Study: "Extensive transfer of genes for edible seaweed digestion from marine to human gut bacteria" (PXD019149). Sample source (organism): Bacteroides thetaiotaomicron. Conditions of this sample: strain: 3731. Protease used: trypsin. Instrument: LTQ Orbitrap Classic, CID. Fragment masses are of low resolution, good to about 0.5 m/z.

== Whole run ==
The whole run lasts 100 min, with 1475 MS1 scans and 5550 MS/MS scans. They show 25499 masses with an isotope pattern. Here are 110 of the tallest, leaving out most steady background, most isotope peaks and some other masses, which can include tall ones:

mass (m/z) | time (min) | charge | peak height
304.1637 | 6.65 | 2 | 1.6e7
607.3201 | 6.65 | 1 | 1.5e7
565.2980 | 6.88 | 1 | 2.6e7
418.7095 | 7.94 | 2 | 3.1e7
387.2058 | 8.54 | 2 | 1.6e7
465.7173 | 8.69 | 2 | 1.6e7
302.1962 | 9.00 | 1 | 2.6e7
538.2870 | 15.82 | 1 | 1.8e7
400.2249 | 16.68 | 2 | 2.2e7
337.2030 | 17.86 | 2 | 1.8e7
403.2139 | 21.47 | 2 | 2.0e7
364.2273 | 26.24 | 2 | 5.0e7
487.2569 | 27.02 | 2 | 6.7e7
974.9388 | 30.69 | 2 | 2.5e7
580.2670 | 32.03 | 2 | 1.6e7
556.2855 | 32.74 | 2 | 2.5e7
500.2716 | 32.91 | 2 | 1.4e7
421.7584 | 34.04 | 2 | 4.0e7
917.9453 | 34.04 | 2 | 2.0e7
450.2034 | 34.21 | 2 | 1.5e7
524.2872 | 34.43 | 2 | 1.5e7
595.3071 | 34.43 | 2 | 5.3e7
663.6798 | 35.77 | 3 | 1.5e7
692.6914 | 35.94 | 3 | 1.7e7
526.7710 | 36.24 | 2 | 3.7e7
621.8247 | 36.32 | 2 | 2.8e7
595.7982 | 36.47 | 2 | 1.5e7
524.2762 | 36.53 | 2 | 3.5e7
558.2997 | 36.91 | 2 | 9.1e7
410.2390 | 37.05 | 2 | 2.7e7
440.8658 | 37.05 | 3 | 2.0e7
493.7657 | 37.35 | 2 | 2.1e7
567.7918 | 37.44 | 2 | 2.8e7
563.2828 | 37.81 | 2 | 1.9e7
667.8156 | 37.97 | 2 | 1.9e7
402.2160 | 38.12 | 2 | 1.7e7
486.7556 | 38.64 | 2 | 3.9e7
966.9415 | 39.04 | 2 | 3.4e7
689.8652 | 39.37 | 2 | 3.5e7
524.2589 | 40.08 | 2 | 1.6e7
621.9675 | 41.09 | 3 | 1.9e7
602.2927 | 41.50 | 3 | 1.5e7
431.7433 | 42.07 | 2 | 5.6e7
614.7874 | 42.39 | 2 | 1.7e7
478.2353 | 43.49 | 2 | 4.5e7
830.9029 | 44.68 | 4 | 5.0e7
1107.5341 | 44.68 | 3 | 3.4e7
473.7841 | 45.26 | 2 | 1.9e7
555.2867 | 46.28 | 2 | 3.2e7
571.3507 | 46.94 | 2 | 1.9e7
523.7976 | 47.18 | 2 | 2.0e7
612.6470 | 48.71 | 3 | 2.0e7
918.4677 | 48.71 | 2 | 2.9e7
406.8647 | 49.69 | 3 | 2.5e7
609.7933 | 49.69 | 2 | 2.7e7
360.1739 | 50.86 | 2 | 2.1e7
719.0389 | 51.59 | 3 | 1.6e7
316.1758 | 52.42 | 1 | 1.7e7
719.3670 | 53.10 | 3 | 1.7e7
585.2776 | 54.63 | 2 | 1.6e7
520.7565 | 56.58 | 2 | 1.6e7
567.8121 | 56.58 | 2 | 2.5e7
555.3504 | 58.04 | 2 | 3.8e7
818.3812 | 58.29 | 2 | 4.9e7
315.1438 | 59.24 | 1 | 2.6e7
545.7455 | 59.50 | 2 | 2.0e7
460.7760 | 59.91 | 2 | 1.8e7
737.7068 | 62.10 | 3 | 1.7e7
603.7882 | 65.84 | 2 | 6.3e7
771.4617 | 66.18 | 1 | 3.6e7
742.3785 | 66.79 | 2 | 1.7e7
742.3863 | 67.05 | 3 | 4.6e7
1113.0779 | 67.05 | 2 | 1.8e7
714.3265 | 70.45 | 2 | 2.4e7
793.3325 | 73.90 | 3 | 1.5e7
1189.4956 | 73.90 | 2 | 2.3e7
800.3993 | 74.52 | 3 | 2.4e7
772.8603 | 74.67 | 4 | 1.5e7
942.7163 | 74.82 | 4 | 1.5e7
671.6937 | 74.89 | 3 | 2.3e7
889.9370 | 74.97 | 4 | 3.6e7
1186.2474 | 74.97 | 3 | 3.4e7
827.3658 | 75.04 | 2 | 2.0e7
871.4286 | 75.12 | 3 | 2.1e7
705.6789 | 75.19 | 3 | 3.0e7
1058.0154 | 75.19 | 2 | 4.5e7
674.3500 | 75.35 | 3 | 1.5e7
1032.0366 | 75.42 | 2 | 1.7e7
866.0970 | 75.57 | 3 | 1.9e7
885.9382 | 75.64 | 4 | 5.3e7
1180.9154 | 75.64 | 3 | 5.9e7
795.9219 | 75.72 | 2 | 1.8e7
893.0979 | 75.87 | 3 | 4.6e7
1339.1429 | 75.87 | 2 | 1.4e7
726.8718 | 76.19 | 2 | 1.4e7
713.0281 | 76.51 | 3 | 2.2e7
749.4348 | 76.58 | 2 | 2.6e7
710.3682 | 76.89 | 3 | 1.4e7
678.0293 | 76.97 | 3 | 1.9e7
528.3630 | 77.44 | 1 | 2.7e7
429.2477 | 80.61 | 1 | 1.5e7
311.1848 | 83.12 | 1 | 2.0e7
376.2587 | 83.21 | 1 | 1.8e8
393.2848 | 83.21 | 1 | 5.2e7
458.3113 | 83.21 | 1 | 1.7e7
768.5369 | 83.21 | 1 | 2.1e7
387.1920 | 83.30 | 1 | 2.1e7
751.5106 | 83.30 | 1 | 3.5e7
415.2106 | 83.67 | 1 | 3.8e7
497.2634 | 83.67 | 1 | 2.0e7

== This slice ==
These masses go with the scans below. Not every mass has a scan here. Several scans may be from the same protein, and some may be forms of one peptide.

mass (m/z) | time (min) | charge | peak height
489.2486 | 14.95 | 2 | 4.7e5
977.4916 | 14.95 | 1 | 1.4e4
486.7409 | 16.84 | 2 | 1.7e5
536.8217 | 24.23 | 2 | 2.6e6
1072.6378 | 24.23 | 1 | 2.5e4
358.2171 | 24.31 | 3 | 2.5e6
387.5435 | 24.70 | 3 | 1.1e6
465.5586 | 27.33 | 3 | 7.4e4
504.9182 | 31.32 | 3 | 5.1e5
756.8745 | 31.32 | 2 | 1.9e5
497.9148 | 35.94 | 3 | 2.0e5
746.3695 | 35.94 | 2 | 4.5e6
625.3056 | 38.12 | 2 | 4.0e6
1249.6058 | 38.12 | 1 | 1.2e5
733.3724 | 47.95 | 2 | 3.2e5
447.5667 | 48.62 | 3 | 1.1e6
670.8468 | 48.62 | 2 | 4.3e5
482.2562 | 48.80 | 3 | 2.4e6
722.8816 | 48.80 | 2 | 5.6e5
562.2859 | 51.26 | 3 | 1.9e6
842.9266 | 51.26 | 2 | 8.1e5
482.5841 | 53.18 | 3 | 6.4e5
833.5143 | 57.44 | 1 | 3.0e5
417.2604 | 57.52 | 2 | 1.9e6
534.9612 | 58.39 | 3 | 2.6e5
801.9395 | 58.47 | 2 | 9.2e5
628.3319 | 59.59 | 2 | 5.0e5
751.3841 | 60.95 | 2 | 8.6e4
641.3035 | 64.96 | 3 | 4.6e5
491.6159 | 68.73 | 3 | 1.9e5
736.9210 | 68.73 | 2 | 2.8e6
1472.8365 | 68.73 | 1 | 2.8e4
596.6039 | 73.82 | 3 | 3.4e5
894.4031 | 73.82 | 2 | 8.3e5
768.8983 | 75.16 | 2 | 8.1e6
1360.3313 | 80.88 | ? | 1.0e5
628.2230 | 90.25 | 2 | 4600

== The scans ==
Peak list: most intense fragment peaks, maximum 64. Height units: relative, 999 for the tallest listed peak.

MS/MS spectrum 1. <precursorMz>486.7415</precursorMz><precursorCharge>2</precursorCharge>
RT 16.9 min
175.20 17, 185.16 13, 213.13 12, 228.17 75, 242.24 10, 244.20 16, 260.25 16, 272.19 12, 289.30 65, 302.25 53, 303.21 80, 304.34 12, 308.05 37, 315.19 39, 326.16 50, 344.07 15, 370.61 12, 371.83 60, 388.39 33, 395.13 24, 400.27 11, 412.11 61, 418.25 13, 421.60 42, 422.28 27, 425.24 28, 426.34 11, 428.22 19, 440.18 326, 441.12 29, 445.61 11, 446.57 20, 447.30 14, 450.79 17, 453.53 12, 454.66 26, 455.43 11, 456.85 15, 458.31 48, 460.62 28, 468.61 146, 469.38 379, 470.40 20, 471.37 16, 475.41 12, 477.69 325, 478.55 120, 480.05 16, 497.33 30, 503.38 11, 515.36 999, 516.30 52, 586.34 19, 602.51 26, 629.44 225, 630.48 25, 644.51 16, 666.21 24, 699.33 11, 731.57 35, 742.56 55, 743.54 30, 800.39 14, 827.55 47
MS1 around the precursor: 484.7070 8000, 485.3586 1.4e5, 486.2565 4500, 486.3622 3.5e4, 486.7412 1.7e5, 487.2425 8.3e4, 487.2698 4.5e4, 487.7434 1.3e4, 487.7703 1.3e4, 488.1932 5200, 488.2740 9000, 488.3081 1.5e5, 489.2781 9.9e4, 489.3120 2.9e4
Fragment ions: 515.36 -> y4, 477.69 -> precursor-H2O++, 629.44 -> y5, 289.30 -> y2, 371.83 -> y6++, 742.56 -> y6, 516.30 -> y4 isotope, 458.31 -> b4, 743.54 -> y6 isotope, 497.33 -> y4-H2O, 422.28 -> y7++, 630.48 -> y5 isotope
Possible identities:
* ETINPENR (0.99)

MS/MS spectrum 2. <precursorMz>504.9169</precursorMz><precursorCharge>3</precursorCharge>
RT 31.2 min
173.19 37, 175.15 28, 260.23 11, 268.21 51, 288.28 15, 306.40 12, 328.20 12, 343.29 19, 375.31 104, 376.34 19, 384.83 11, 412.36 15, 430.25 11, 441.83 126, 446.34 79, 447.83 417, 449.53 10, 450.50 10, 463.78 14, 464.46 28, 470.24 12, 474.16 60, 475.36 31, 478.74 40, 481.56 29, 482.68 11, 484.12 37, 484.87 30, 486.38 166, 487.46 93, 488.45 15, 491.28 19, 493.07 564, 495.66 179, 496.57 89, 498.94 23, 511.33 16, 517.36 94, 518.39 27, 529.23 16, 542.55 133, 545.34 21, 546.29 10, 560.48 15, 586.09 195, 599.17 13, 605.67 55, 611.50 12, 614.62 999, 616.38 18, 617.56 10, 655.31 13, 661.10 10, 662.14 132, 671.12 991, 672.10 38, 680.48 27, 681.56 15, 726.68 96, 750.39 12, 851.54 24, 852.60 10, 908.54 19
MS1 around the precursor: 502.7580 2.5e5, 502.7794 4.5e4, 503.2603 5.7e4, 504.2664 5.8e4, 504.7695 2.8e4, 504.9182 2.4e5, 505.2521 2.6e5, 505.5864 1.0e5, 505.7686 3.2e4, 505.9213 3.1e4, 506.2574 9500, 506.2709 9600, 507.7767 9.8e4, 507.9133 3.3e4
Fragment ions: 614.62 -> y12++, 671.12 -> y13++, 493.07 -> y9++, 447.83 -> y13+++, 586.09 -> y11++ or b7, 542.55 -> y10++, 662.14 -> y13-H2O++ or y13-NH3++, 441.83 -> y13-H2O+++, 474.16 -> y4, 268.21 -> b3-H2O, 173.19 -> b2, 481.56 -> y14+++, 464.46 -> y8++, 175.15 -> y1, 498.94 -> precursor-H2O+++
Possible identities:
* ATIGSVGNSDHGLER (0.99)

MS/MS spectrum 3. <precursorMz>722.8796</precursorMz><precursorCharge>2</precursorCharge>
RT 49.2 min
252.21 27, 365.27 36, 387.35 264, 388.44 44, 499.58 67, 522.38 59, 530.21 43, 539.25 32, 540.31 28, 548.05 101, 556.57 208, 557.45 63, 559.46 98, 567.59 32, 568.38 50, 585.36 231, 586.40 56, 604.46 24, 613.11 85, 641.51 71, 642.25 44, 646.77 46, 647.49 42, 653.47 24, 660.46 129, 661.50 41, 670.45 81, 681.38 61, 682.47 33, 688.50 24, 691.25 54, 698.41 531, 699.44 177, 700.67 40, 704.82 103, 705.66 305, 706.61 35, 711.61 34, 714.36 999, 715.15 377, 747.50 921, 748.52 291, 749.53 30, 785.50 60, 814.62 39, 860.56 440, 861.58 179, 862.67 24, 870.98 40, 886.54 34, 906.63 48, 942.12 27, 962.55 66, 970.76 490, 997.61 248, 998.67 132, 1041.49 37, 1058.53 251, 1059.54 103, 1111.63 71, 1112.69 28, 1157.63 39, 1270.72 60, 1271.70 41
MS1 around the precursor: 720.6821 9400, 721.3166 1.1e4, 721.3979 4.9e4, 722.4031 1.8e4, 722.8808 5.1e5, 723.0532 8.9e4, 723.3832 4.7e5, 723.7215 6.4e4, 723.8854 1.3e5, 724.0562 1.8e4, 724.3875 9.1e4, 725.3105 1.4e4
Fragment ions: 714.36 -> precursor-H2O++, 747.50 -> y7, 698.41 -> b6, 860.56 -> y8, 748.52 -> y7 isotope, 387.35 -> y3, 1058.53 -> b10, 997.61 -> y9, 585.36 -> b5, 556.57 -> y10++, 861.58 -> y8 isotope, 699.44 -> b6 isotope, 998.67 -> y9 isotope, 660.46 -> y6, 1059.54 -> b10 isotope, 559.46 -> y5, 613.11 -> y11++, 670.45 -> a6, 1111.63 -> y10, 641.51 -> y12++, 681.38 -> b6-NH3, 785.50 -> b7, 1270.72 -> b12, 586.40 -> b5 isotope, 568.38 -> b5-NH3, 388.44 -> y3 isotope, 661.50 -> y6 isotope, 1271.70 -> b12 isotope, 1157.63 -> b11, 1041.49 -> b10-NH3, 886.54 -> b8, 682.47 -> b6-NH3 isotope, 1112.69 -> y10 isotope
Possible identities:
* YGINHISTGDVLR (0.99)

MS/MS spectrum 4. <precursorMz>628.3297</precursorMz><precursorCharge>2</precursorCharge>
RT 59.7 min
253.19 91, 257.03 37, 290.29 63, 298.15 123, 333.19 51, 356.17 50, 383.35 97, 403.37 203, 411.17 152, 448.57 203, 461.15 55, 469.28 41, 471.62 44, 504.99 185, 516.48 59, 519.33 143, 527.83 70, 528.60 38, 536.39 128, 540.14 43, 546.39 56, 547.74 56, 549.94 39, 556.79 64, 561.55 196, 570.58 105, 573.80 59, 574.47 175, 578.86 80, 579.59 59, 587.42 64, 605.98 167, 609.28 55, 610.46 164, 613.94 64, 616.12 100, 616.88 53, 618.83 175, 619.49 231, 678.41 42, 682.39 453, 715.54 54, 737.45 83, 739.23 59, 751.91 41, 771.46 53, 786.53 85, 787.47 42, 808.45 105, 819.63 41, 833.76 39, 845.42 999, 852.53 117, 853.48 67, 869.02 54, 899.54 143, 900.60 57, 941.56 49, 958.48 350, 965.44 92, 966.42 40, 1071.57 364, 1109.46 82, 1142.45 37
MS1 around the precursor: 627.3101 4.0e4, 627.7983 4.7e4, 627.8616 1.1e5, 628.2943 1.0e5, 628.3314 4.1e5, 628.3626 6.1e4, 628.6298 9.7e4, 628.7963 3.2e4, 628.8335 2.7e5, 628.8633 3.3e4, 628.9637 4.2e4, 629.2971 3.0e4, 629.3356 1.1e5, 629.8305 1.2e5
Fragment ions: 845.42 -> y7, 682.39 -> y6, 1071.57 -> y9, 958.48 -> y8, 619.49 -> precursor-H2O++, 574.47 -> b5, 519.33 -> y5, 536.39 -> y9++, 298.15 -> b3, 808.45 -> b7, 383.35 -> a4, 737.45 -> b6, 1109.46 -> b10, 546.39 -> a5, 333.19 -> y3, 941.56 -> y8-NH3
Possible identities:
* IALLYYADGEK (0.99)

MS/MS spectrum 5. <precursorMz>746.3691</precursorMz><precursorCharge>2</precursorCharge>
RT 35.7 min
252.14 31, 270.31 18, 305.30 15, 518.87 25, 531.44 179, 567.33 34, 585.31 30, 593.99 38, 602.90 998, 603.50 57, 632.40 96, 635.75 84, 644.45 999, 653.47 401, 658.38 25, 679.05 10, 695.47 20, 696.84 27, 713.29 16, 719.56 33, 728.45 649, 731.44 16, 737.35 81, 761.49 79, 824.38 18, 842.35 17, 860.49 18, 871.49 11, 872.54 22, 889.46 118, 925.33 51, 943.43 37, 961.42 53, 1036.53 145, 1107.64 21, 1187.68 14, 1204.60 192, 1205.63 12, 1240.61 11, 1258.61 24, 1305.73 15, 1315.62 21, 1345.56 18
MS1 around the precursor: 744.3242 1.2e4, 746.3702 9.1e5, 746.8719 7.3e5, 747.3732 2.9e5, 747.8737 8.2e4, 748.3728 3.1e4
Fragment ions: 644.45 -> y12-H2O++, 602.90 -> y11++, 653.47 -> y12++, 1204.60 -> y11, 531.44 -> y5, 1036.53 -> y9, 889.46 -> y8, 632.40 -> y6, 737.35 -> precursor-H2O++, 761.49 -> y7, 603.50 -> b6, 961.42 -> b9, 593.99 -> y11-H2O++, 943.43 -> b9-H2O, 585.31 -> b6-H2O, 696.84 -> y13++, 518.87 -> y9++, 1258.61 -> b12, 872.54 -> y8-NH3, 1107.64 -> y10, 860.49 -> b8, 1345.56 -> b13, 731.44 -> b7, 305.30 -> y3, 1205.63 -> y11 isotope, 1240.61 -> b12-H2O, 871.49 -> y8-H2O
Possible identities:
* VSTPAFQETPEASK (0.99)

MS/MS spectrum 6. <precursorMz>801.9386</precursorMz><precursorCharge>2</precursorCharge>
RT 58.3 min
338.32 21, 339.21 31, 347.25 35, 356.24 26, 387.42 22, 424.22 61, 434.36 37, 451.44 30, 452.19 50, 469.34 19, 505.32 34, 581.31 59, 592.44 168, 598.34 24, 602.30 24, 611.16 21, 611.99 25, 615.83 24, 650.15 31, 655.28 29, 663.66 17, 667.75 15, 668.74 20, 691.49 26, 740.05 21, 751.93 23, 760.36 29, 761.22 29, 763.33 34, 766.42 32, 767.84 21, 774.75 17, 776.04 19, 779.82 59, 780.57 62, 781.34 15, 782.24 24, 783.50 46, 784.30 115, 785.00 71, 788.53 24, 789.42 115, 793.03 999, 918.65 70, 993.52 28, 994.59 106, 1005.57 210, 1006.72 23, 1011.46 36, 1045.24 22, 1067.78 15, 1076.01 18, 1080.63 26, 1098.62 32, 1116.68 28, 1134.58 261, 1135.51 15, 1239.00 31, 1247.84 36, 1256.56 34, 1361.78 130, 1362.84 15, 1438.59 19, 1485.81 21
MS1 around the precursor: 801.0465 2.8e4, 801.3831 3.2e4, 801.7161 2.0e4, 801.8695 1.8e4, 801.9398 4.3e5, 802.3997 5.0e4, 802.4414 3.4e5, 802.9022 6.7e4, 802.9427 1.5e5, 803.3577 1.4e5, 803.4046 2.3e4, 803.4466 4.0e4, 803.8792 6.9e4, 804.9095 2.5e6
Fragment ions: 793.03 -> precursor-H2O++, 1134.58 -> y11, 1005.57 -> y10, 592.44 -> y6, 1361.78 -> y13, 994.59 -> b9-NH3, 918.65 -> y9, 780.57 -> b7-H2O, 581.31 -> b5-NH3, 452.19 -> b4-NH3, 434.36 -> y4, 1247.84 -> y12, 1011.46 -> b9, 347.25 -> y3, 1256.56 -> b12, 505.32 -> y5, 1098.62 -> b10, 339.21 -> b3-NH3, 1116.68 -> y11-H2O, 993.52 -> b9-H2O, 356.24 -> b3, 691.49 -> y7, 1080.63 -> b10-H2O, 598.34 -> b5, 788.53 -> y8-NH3, 1006.72 -> y10 isotope, 338.32 -> b3-H2O, 469.34 -> b4, 1362.84 -> y13 isotope, 1135.51 -> y11 isotope
Possible identities:
* QINIESLNVSASSIK (0.99)

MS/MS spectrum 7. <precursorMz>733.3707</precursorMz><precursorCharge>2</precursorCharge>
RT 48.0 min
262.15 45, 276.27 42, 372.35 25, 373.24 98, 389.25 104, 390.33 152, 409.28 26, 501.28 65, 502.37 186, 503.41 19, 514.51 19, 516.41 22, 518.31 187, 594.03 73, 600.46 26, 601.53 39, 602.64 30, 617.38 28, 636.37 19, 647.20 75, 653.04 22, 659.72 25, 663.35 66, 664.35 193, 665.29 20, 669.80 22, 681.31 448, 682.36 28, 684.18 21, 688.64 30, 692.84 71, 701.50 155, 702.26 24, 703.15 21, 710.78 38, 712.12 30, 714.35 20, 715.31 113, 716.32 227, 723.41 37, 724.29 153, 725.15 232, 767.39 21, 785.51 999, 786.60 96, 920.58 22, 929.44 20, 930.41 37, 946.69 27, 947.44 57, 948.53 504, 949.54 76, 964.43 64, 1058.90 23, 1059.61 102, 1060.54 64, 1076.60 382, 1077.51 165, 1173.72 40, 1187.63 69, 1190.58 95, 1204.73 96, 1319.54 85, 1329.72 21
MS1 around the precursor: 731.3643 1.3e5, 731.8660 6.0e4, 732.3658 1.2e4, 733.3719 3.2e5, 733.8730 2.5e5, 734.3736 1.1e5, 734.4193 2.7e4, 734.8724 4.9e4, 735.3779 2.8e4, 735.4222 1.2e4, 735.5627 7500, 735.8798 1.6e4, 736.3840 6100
Fragment ions: 785.51 -> y7, 948.53 -> y8, 681.31 -> b5, 1076.60 -> y9, 725.15 -> precursor-NH3++, 664.35 -> b5-NH3, 518.31 -> b4, 502.37 -> y4, 724.29 -> precursor-H2O++, 390.33 -> b3, 389.25 -> y3, 1059.61 -> y9-NH3, 373.24 -> b3-NH3, 1204.73 -> y10, 786.60 -> y7 isotope, 1190.58 -> b10, 1319.54 -> b11, 949.54 -> y8 isotope, 1187.63 -> y10-NH3, 663.35 -> b5-H2O, 501.28 -> b4-NH3, 964.43 -> b8, 947.44 -> b8-NH3, 262.15 -> b2, 276.27 -> y2, 1173.72 -> b10-NH3, 601.53 -> y5, 682.36 -> b5 isotope, 767.39 -> y7-H2O, 665.29 -> b5-NH3 isotope, 503.41 -> y4 isotope
Possible identities:
* M(ox)NQQYPSVLLEK (0.99)

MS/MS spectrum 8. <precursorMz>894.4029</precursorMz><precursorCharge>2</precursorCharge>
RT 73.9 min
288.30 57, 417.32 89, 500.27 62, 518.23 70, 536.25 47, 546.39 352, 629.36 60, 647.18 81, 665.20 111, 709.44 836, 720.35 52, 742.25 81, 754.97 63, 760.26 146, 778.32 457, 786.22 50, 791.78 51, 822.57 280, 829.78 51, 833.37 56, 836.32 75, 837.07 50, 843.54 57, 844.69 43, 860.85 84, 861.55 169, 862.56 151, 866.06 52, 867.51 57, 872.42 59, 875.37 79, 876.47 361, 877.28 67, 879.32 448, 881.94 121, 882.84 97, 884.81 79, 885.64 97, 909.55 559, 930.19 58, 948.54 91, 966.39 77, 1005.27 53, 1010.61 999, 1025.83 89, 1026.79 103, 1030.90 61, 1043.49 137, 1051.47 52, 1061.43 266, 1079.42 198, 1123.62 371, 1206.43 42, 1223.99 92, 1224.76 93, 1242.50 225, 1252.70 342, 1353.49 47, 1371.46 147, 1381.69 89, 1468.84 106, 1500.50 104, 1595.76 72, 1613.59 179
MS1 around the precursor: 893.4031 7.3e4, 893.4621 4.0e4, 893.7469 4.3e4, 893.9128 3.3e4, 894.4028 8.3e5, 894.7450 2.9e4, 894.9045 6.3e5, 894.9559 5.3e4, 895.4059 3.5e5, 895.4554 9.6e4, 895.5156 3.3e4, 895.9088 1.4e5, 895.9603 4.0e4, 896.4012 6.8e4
Fragment ions: 1010.61 -> y8, 709.44 -> y5, 909.55 -> y7, 778.32 -> b7, 879.32 -> b8, 1123.62 -> y9, 546.39 -> y4, 1252.70 -> y10, 822.57 -> y6, 1061.43 -> b10-H2O, 1242.50 -> b11, 1079.42 -> b10, 1613.59 -> b14, 861.55 -> b8-H2O, 1371.46 -> b12, 760.26 -> b7-H2O, 665.20 -> b6, 1468.84 -> y12, 1500.50 -> b13, 885.64 -> precursor-H2O++, 948.54 -> b9-H2O, 1381.69 -> y11, 417.32 -> y3, 647.18 -> b6-H2O, 966.39 -> b9, 1595.76 -> b14-H2O, 518.23 -> b5-H2O, 288.30 -> y2, 1051.47 -> a10, 837.07 -> y14++, 1353.49 -> b12-H2O, 536.25 -> b5
Possible identities:
* N(deam)GM(ox)SEEITSLYEELR (0.99)

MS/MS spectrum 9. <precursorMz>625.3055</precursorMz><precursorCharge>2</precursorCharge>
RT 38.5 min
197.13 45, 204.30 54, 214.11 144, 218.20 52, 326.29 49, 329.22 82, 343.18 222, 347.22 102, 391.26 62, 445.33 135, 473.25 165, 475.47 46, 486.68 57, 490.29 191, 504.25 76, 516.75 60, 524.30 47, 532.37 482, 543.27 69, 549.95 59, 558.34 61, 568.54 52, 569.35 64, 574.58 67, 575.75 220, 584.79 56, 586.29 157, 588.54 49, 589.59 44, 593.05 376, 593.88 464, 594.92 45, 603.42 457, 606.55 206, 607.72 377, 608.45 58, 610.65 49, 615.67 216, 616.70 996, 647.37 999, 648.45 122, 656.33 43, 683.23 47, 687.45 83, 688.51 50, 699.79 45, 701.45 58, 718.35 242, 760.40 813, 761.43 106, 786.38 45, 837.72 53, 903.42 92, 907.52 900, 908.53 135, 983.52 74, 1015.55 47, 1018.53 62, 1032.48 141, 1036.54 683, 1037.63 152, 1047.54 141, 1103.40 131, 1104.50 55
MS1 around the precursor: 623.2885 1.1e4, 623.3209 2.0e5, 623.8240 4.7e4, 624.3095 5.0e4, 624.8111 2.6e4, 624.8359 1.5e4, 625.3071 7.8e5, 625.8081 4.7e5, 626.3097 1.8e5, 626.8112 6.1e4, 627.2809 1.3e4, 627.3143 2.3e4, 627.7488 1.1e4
Fragment ions: 647.37 -> y6, 616.70 -> precursor-H2O++, 907.52 -> y8, 760.40 -> y7, 1036.54 -> y9, 532.37 -> y5, 603.42 -> b5, 718.35 -> b6, 343.18 -> b3, 575.75 -> y10++, 490.29 -> b4, 473.25 -> b4-NH3, 586.29 -> b5-NH3, 1037.63 -> y9 isotope, 214.11 -> b2, 1032.48 -> b9, 908.53 -> y8 isotope, 445.33 -> y8-H2O++, 1103.40 -> b10, 648.45 -> y6 isotope, 761.43 -> y7 isotope, 347.22 -> y3, 903.42 -> b8, 329.22 -> y3-H2O, 1018.53 -> y9-H2O, 701.45 -> b6-NH3, 1104.50 -> b10 isotope, 218.20 -> y2, 326.29 -> b3-NH3, 1015.55 -> b9-NH3, 197.13 -> b2-NH3
Possible identities:
* VNEFLDGQEAK (0.99)

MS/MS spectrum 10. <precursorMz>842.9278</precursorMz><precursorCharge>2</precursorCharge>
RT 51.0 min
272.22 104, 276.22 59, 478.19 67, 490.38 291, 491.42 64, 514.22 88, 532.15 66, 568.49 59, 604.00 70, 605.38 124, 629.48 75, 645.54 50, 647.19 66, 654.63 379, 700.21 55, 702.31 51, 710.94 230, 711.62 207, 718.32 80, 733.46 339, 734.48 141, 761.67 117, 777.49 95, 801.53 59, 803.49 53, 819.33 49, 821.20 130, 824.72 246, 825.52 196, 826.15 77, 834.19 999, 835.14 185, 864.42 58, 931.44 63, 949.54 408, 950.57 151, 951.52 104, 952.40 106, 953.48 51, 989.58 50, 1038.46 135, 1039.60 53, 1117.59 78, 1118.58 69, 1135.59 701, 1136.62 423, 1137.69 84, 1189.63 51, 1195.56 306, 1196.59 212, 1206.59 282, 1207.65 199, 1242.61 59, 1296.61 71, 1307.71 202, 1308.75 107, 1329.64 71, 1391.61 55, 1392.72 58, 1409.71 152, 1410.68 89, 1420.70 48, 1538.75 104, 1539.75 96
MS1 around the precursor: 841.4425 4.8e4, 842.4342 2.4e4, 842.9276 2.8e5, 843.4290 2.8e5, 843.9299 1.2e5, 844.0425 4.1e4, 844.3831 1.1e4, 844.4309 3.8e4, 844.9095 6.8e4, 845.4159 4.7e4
Fragment ions: 834.19 -> precursor-H2O++, 1135.59 -> y9, 1136.62 -> y9 isotope, 949.54 -> y8, 654.63 -> y11++, 733.46 -> y6, 1195.56 -> b10, 490.38 -> y4, 1206.59 -> y10, 710.94 -> y12++, 1196.59 -> b10 isotope, 1307.71 -> y11, 1207.65 -> y10 isotope, 1409.71 -> b12, 950.57 -> y8 isotope, 734.48 -> y6 isotope, 605.38 -> y5, 761.67 -> y13++, 1308.75 -> y11 isotope, 952.40 -> b8, 1538.75 -> b13, 1539.75 -> b13 isotope, 1410.68 -> b12 isotope, 718.32 -> b6-H2O, 1117.59 -> y9-H2O, 1296.61 -> b11, 604.00 -> y10++, 491.42 -> y4 isotope, 931.44 -> y8-H2O, 568.49 -> y9++, 276.22 -> y2, 1392.72 -> b12-NH3, 1391.61 -> b12-H2O, 953.48 -> b8 isotope, 1189.63 -> y10-NH3, 645.54 -> y11-H2O++, 819.33 -> b7-H2O, 1420.70 -> y12
Possible identities:
* YTITAWTDKDTIEK (0.99)

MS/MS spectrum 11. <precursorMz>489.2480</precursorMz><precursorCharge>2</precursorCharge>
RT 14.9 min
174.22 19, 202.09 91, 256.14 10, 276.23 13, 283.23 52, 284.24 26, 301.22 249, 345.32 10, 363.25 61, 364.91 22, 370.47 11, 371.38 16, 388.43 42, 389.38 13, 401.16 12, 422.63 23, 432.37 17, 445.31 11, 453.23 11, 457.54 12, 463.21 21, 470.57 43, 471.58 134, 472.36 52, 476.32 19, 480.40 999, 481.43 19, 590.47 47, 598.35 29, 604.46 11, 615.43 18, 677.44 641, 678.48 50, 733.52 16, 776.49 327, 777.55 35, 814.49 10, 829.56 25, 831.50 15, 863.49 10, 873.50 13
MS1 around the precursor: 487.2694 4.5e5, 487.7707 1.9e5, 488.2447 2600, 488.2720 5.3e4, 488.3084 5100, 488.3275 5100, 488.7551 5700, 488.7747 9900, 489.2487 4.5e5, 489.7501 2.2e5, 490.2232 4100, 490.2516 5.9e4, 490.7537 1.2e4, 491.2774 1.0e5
Fragment ions: 480.40 -> precursor-H2O++, 677.44 -> y6, 776.49 -> y7, 301.22 -> b3, 202.09 -> b2, 363.25 -> y3, 283.23 -> b3-H2O, 678.48 -> y6 isotope, 590.47 -> y5, 388.43 -> b4, 777.55 -> y7 isotope, 598.35 -> b6-NH3, 276.23 -> y2, 389.38 -> b4 isotope
Possible identities:
* NSVSNLSEK (0.99)

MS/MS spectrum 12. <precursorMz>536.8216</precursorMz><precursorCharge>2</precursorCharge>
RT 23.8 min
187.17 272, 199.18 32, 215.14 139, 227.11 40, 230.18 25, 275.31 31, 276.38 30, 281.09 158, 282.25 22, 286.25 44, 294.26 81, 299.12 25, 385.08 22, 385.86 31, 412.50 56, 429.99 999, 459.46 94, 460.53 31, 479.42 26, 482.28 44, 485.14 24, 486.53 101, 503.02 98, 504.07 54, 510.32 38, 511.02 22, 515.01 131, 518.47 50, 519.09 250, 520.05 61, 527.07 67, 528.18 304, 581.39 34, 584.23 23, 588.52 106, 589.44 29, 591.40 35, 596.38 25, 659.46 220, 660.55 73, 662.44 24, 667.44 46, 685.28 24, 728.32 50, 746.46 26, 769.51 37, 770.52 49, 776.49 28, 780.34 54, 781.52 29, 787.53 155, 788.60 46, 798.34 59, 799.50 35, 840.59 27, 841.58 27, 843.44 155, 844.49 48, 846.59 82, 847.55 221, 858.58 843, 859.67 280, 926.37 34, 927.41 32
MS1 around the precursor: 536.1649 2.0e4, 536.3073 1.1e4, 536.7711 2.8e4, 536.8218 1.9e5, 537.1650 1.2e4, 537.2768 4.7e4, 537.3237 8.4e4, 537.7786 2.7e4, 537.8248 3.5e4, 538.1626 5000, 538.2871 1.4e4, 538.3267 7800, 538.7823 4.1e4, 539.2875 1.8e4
Fragment ions: 429.99 -> y8++, 858.58 -> y8, 528.18 -> precursor-H2O++, 859.67 -> y8 isotope, 187.17 -> a2, 659.46 -> y6, 787.53 -> y7, 215.14 -> b2, 588.52 -> y5, 486.53 -> y9++, 459.46 -> y4, 660.55 -> y6 isotope, 667.44 -> b7-H2O, 788.60 -> y7 isotope, 286.25 -> b3, 769.51 -> y7-H2O, 460.53 -> y4 isotope, 275.31 -> y2, 589.44 -> y5 isotope, 841.58 -> y8-NH3, 840.59 -> y8-H2O, 596.38 -> b6-H2O
Possible identities:
* TIAQAEALKK (0.99)

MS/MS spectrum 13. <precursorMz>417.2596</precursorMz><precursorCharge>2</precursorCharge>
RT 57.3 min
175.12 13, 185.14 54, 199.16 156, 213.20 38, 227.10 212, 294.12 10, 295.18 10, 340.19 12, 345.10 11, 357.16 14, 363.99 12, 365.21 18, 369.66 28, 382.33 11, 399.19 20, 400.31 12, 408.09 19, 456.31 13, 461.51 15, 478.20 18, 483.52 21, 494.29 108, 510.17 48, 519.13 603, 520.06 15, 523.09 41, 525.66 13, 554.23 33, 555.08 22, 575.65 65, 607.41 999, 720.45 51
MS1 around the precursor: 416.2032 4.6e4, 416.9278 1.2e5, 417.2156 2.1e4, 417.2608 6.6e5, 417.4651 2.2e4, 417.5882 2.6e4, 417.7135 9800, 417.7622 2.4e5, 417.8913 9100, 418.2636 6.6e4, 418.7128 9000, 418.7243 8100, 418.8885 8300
Fragment ions: 607.41 -> y5, 227.10 -> b2, 199.16 -> a2, 494.29 -> y4, 720.45 -> y6
Possible identities:
* LLIEAFK (0.85)

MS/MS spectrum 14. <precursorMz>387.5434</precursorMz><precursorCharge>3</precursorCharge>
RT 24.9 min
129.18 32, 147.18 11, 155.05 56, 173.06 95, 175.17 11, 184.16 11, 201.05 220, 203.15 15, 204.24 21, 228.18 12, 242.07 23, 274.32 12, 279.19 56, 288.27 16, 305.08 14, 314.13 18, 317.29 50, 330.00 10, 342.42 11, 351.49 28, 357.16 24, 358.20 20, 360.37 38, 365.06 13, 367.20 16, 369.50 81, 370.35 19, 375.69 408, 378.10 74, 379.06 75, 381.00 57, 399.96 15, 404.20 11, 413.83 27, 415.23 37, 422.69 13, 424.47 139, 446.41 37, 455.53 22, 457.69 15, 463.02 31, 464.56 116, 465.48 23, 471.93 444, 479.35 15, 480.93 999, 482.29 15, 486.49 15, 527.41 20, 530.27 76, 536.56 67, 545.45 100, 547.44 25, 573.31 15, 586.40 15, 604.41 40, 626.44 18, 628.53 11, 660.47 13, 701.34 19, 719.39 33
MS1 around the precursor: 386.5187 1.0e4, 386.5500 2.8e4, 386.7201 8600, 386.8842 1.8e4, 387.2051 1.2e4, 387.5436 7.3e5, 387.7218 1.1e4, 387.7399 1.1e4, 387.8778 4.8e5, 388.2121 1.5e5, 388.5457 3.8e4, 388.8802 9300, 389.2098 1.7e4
Fragment ions: 480.93 -> y9++, 471.93 -> y9-H2O++, 201.05 -> b2, 424.47 -> y8++, 545.45 -> y10++, 173.06 -> a2, 279.19 -> b5++, 317.29 -> y3, 604.41 -> y6, 360.37 -> y7++, 446.41 -> y4, 719.39 -> y7, 129.18 -> y1-H2O, 547.44 -> y5, 204.24 -> y2
Possible identities:
* AEIKN(deam)GTELGK (0.99)

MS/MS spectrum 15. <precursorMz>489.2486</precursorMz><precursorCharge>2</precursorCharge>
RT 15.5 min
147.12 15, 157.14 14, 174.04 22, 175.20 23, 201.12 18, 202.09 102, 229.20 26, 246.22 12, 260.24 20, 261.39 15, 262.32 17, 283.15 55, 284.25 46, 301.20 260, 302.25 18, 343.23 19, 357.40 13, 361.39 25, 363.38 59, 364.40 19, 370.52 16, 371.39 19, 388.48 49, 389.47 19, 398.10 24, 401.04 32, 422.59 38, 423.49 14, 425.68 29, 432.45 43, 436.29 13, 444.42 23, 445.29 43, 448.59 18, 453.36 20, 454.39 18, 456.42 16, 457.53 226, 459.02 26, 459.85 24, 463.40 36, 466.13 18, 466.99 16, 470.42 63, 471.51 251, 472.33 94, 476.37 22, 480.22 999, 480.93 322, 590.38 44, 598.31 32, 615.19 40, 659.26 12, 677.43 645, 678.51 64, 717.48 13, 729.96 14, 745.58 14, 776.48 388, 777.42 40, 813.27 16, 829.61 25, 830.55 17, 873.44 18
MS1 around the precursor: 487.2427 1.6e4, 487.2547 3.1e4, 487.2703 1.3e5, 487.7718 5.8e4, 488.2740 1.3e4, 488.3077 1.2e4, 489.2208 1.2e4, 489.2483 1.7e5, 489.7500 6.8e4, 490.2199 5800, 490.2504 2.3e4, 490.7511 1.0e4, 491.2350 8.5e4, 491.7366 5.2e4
Same precursor as scan 11. Shared peaks include that scan's b2, b3, y3, y5, y6 and y7.
Fragment ions: 480.22 -> precursor-H2O++, 677.43 -> y6, 776.48 -> y7, 301.20 -> b3, 202.09 -> b2, 678.51 -> y6 isotope, 363.38 -> y3, 283.15 -> b3-H2O, 590.38 -> y5, 432.45 -> y8++, 777.42 -> y7 isotope, 598.31 -> b6-NH3, 476.37 -> y4, 364.40 -> y3 isotope
Possible identities:
* NSVSNLSEK (0.99)

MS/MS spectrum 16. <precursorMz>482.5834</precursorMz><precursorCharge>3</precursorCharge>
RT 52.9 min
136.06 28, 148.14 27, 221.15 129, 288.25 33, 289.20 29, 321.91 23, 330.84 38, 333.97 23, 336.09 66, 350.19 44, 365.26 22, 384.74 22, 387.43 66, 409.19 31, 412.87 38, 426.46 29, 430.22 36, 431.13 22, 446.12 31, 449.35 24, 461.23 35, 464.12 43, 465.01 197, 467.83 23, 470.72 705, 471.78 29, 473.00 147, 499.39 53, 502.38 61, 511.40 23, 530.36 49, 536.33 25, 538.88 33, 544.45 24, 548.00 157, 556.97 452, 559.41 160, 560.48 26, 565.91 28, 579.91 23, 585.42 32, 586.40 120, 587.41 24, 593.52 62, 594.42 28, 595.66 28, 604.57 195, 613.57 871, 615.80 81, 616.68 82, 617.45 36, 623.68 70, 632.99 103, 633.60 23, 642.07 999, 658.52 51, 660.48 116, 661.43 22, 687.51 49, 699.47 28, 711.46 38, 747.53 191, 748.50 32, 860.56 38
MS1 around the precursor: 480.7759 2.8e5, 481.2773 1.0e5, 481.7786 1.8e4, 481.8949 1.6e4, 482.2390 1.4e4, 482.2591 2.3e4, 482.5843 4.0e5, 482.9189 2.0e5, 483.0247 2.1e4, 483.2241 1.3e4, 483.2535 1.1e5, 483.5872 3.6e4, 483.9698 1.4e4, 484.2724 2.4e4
Against scan 3, the neutral mass is about 0.98 Da heavier. Shared peaks include scan 3's y3, y5, y6, y7, y8, y10++ and y11++.
Fragment ions: 642.07 -> y12++, 613.57 -> y11++, 556.97 -> y10++, 604.57 -> y11-H2O++, 747.53 -> y7, 559.41 -> y5, 548.00 -> y10-H2O++, 473.00 -> b9++, 221.15 -> b2, 586.40 -> b5, 660.48 -> y6, 632.99 -> y12-H2O++, 387.43 -> y3, 502.38 -> y4, 499.39 -> y9++, 530.36 -> b10++, 860.56 -> y8, 330.84 -> y6++, 288.25 -> y2, 748.50 -> y7 isotope, 699.47 -> b6, 560.48 -> y5 isotope, 449.35 -> b4, 587.41 -> b5 isotope, 579.91 -> b11++, 661.43 -> y6 isotope
Possible identities:
* YGIN(deam)HISTGDVLR (0.98)

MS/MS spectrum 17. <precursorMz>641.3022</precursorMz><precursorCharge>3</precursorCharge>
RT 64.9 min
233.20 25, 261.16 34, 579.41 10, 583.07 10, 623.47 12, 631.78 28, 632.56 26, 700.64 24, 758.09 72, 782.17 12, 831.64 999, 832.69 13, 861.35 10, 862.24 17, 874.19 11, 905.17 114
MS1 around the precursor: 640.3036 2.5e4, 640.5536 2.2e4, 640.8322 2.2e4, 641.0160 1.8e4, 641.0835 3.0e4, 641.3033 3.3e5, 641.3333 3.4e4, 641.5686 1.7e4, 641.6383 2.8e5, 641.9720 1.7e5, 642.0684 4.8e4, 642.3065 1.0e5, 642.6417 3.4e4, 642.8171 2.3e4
Fragment ions: 831.64 -> y13++, 905.17 -> y14++, 758.09 -> y12++, 261.16 -> b2, 233.20 -> a2, 700.64 -> y11++
Possible identities:
* IFFDDNTYETFRPEK (0.90)

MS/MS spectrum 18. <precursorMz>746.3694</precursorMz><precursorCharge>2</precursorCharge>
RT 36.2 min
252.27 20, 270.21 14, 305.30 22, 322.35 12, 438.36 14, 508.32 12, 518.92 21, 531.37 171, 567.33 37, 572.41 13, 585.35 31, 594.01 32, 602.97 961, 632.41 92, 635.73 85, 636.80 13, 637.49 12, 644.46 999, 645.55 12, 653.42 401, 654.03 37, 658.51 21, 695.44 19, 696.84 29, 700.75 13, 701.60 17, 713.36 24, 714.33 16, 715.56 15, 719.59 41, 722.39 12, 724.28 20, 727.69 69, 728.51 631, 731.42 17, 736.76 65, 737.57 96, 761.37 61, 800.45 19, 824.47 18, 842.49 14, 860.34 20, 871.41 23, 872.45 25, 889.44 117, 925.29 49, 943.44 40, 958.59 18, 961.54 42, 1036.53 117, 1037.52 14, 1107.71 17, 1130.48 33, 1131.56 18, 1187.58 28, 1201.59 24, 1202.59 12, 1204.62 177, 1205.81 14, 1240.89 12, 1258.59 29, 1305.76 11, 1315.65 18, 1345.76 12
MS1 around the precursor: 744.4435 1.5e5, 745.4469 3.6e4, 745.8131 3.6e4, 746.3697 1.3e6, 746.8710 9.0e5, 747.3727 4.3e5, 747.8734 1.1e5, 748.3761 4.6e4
The same precursor as scan 5. The peaks in common include that scan's y7, y8, y9, y9++, y11, y11++, y12++ and y13++.
Fragment ions: 644.46 -> y12-H2O++, 602.97 -> y11++, 653.42 -> y12++, 1204.62 -> y11, 531.37 -> y5, 889.44 -> y8, 1036.53 -> y9, 737.57 -> precursor-H2O++, 632.41 -> y6, 761.37 -> y7, 961.54 -> b9, 943.44 -> b9-H2O, 594.01 -> y11-H2O++, 585.35 -> b6-H2O, 1258.59 -> b12, 696.84 -> y13++, 872.45 -> y8-NH3, 713.36 -> b7-H2O, 871.41 -> y8-H2O, 305.30 -> y3, 518.92 -> y9++, 860.34 -> b8, 731.42 -> b7, 1037.52 -> y9 isotope, 1205.81 -> y11 isotope
Possible identities:
* VSTPAFQETPEASK (0.99)

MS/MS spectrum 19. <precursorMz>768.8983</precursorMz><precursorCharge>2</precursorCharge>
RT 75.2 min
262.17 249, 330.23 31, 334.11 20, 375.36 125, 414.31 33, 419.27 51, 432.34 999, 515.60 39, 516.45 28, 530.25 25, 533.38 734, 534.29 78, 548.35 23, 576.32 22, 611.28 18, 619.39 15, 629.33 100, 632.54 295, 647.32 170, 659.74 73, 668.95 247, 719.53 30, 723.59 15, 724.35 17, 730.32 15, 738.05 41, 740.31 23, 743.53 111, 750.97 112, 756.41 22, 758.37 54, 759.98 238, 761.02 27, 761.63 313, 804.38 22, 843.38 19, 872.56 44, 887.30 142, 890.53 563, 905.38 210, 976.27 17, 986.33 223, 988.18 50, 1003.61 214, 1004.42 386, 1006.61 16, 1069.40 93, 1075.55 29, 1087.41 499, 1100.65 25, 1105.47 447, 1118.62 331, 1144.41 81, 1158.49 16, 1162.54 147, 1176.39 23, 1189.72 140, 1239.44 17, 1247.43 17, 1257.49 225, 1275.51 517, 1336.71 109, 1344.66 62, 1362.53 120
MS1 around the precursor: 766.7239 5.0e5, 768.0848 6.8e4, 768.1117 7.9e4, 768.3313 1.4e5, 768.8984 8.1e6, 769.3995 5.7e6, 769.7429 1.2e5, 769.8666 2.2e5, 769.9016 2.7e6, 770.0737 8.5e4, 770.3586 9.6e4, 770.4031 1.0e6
Fragment ions: 432.34 -> y4, 533.38 -> y5, 890.53 -> y8, 1275.51 -> b12, 1105.47 -> b10, 1004.42 -> b9, 1118.62 -> y10, 761.63 -> y7, 632.54 -> y6, 262.17 -> y2, 668.95 -> y12++, 759.98 -> precursor-H2O++, 1257.49 -> b12-H2O, 1003.61 -> y9, 905.38 -> b8, 647.32 -> b6, 1162.54 -> b11, 887.30 -> b8-H2O, 1189.72 -> y11, 375.36 -> y3, 1362.53 -> b13, 743.53 -> y7-H2O, 1336.71 -> y12, 629.33 -> b6-H2O, 1144.41 -> b11-H2O, 1344.66 -> b13-H2O, 758.37 -> b7-H2O, 419.27 -> b4, 872.56 -> y8-H2O, 414.31 -> y4-H2O, 330.23 -> b3-H2O, 719.53 -> y13++, 1100.65 -> y10-H2O
Possible identities:
* VTFADLEEVTGLSR (0.99)

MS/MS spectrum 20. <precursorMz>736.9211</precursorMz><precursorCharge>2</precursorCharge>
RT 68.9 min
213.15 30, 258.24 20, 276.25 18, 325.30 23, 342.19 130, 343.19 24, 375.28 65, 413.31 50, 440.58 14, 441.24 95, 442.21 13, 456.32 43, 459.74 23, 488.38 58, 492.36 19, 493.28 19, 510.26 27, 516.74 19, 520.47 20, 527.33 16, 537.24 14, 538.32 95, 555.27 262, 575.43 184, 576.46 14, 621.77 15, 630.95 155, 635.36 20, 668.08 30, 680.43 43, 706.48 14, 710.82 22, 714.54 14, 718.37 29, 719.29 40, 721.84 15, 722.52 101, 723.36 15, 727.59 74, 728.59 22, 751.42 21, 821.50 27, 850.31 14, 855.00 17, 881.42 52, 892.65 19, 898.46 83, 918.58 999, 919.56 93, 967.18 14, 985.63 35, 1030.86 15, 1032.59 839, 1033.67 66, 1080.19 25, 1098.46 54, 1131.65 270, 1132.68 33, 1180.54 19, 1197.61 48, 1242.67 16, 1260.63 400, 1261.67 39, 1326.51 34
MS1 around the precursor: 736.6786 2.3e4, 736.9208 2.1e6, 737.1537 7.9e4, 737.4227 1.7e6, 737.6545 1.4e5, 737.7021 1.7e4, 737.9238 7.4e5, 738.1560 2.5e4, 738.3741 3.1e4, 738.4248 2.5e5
Fragment ions: 918.58 -> y8, 1032.59 -> y9, 1260.63 -> y11, 1131.65 -> y10, 555.27 -> b5, 575.43 -> y5, 630.95 -> y11++, 342.19 -> b3, 722.52 -> y6, 441.24 -> b4, 538.32 -> b5-NH3, 919.56 -> y8 isotope, 898.46 -> b8, 1033.67 -> y9 isotope, 375.28 -> y3, 488.38 -> y4, 881.42 -> b8-NH3, 413.31 -> a4, 1197.61 -> b11, 680.43 -> y12++, 1261.67 -> y11 isotope, 985.63 -> b9, 1132.68 -> y10 isotope, 213.15 -> b2, 821.50 -> y7, 459.74 -> y8++, 751.42 -> b7, 258.24 -> y2-H2O, 635.36 -> b6-NH3, 723.36 -> y6 isotope, 576.46 -> y5 isotope, 442.21 -> b4 isotope
Possible identities:
* IVEVNPVFSIVEK (0.99)

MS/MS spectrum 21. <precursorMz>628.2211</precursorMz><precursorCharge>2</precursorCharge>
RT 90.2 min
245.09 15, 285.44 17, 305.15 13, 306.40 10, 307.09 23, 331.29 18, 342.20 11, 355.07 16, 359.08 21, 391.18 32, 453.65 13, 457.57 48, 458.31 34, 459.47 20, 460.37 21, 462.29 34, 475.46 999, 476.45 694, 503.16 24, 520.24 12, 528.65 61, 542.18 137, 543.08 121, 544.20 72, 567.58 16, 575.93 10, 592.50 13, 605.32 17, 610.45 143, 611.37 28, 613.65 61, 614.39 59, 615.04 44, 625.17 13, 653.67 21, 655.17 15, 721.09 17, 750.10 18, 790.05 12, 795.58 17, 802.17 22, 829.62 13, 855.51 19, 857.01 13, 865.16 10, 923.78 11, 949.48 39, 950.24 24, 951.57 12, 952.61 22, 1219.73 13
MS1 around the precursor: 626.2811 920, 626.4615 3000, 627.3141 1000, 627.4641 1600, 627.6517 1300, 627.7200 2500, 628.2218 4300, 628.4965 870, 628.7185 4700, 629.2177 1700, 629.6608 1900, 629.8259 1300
Fragment ions: none
Possible identities: no peptide assigned

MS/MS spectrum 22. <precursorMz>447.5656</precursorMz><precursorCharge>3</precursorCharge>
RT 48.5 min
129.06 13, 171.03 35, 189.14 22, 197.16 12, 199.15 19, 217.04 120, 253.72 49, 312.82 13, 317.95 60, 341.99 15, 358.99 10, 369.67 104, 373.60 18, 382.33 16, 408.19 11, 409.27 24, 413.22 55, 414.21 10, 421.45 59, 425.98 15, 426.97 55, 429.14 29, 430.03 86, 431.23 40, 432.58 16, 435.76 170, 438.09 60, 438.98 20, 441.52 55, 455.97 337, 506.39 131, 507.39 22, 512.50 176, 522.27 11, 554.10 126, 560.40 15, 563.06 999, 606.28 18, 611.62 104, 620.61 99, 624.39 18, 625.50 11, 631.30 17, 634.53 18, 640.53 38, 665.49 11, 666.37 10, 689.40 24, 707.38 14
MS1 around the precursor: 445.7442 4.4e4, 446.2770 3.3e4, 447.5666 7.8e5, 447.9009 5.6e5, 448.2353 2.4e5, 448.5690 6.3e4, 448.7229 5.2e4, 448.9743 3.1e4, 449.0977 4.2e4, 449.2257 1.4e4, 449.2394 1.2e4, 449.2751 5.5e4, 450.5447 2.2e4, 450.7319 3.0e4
Fragment ions: 563.06 -> y9++, 455.97 -> y7++, 512.50 -> y8++, 506.39 -> y4, 554.10 -> y9-H2O++, 217.04 -> b2, 369.67 -> y9-H2O+++, 611.62 -> y10-H2O++, 620.61 -> y10++, 413.22 -> b4-H2O, 253.72 -> y4++, 689.40 -> b6-H2O, 409.27 -> y3, 507.39 -> y4 isotope, 189.14 -> a2, 414.21 -> b4-H2O isotope
Possible identities:
* TDTIFEKPSFR (0.99)

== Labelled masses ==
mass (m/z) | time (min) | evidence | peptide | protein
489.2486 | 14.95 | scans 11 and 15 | NSVSNLSEK | TetR/AcrR family transcriptional regulator (A0A139KLE7)
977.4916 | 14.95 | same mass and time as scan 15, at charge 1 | NSVSNLSEK | TetR/AcrR family transcriptional regulator (A0A139KLE7)
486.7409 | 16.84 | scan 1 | ETINPENR | Helix-turn-helix transcriptional regulator (A0AA46YZU7)
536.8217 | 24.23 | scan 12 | TIAQAEALKK | adk
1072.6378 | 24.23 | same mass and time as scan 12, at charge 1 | TIAQAEALKK | adk
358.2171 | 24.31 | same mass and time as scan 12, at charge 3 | TIAQAEALKK | adk
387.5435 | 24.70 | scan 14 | AEIKN(deam)GTELGK | adk
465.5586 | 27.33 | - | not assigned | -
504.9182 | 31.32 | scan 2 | ATIGSVGNSDHGLER | rplB
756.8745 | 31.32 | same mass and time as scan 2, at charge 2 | ATIGSVGNSDHGLER | rplB
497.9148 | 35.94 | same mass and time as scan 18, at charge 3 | VSTPAFQETPEASK | ilvN
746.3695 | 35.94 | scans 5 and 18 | VSTPAFQETPEASK | ilvN
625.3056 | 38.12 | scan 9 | VNEFLDGQEAK | ilvN
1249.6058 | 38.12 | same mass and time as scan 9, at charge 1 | VNEFLDGQEAK | ilvN
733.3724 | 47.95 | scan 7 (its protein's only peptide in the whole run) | M(ox)NQQYPSVLLEK | recR (rests on one peptide)
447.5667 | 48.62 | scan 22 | TDTIFEKPSFR | Abasic site processing protein (A0AB38UKA3)
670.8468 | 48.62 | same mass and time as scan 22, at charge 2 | TDTIFEKPSFR | Abasic site processing protein (A0AB38UKA3)
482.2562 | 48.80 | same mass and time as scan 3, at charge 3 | YGINHISTGDVLR | adk
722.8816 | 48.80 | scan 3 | YGINHISTGDVLR | adk
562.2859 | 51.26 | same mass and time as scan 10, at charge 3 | YTITAWTDKDTIEK | ilvN
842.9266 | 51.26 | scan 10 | YTITAWTDKDTIEK | ilvN
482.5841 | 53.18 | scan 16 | YGIN(deam)HISTGDVLR | adk
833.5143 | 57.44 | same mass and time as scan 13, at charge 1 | LLIEAFK | TetR/AcrR family transcriptional regulator (A0A139KLE7)
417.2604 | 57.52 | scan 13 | LLIEAFK | TetR/AcrR family transcriptional regulator (A0A139KLE7)
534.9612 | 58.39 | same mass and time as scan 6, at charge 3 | QINIESLNVSASSIK | ilvN
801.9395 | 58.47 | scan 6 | QINIESLNVSASSIK | ilvN
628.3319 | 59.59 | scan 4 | IALLYYADGEK | rplB
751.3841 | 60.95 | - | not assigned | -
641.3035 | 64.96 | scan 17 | IFFDDNTYETFRPEK | Helix-turn-helix transcriptional regulator (A0AA46YZU7)
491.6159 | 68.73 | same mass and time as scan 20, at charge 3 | IVEVNPVFSIVEK | ilvN
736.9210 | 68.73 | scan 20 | IVEVNPVFSIVEK | ilvN
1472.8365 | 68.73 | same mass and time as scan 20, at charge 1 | IVEVNPVFSIVEK | ilvN
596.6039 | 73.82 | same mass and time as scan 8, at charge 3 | N(deam)GM(ox)SEEITSLYEELR | ilvN
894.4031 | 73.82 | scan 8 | N(deam)GM(ox)SEEITSLYEELR | ilvN
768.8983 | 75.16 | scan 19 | VTFADLEEVTGLSR | TetR/AcrR family transcriptional regulator (A0A139KLE7)
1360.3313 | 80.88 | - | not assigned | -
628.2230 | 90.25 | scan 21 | not assigned | -

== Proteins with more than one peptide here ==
- Scans 1 and 17: 2 peptides of Helix-turn-helix transcriptional regulator (KQP59_08925, A0AA46YZU7). These scans cover residues 100-107 and 142-156 of its 156 residues.
- Scans 2 and 4: 2 peptides of Large ribosomal subunit protein uL2 (rplB, Q8A479). These scans cover residues 91-101 and 190-204 of its 274 residues.
- Scans 3, 12, 14 and 16: 3 peptides of Adenylate kinase (adk, Q89ZJ0). These scans cover residues 25-48 and 90-99 of its 189 residues.
- Scans 5, 6, 8, 9, 10, 18 and 20: 6 peptides of Acetolactate synthase small subunit (ilvN, A0A0P0FLU4). These scans cover residues 31-45, 50-63, 95-108, 117-144 and 168-178 of its 187 residues.
- Scans 11, 13, 15 and 19: 3 peptides of TetR/AcrR family transcriptional regulator (GAN91_03045, A0A139KLE7). These scans cover residues 11-17, 27-40 and 66-74 of its 200 residues.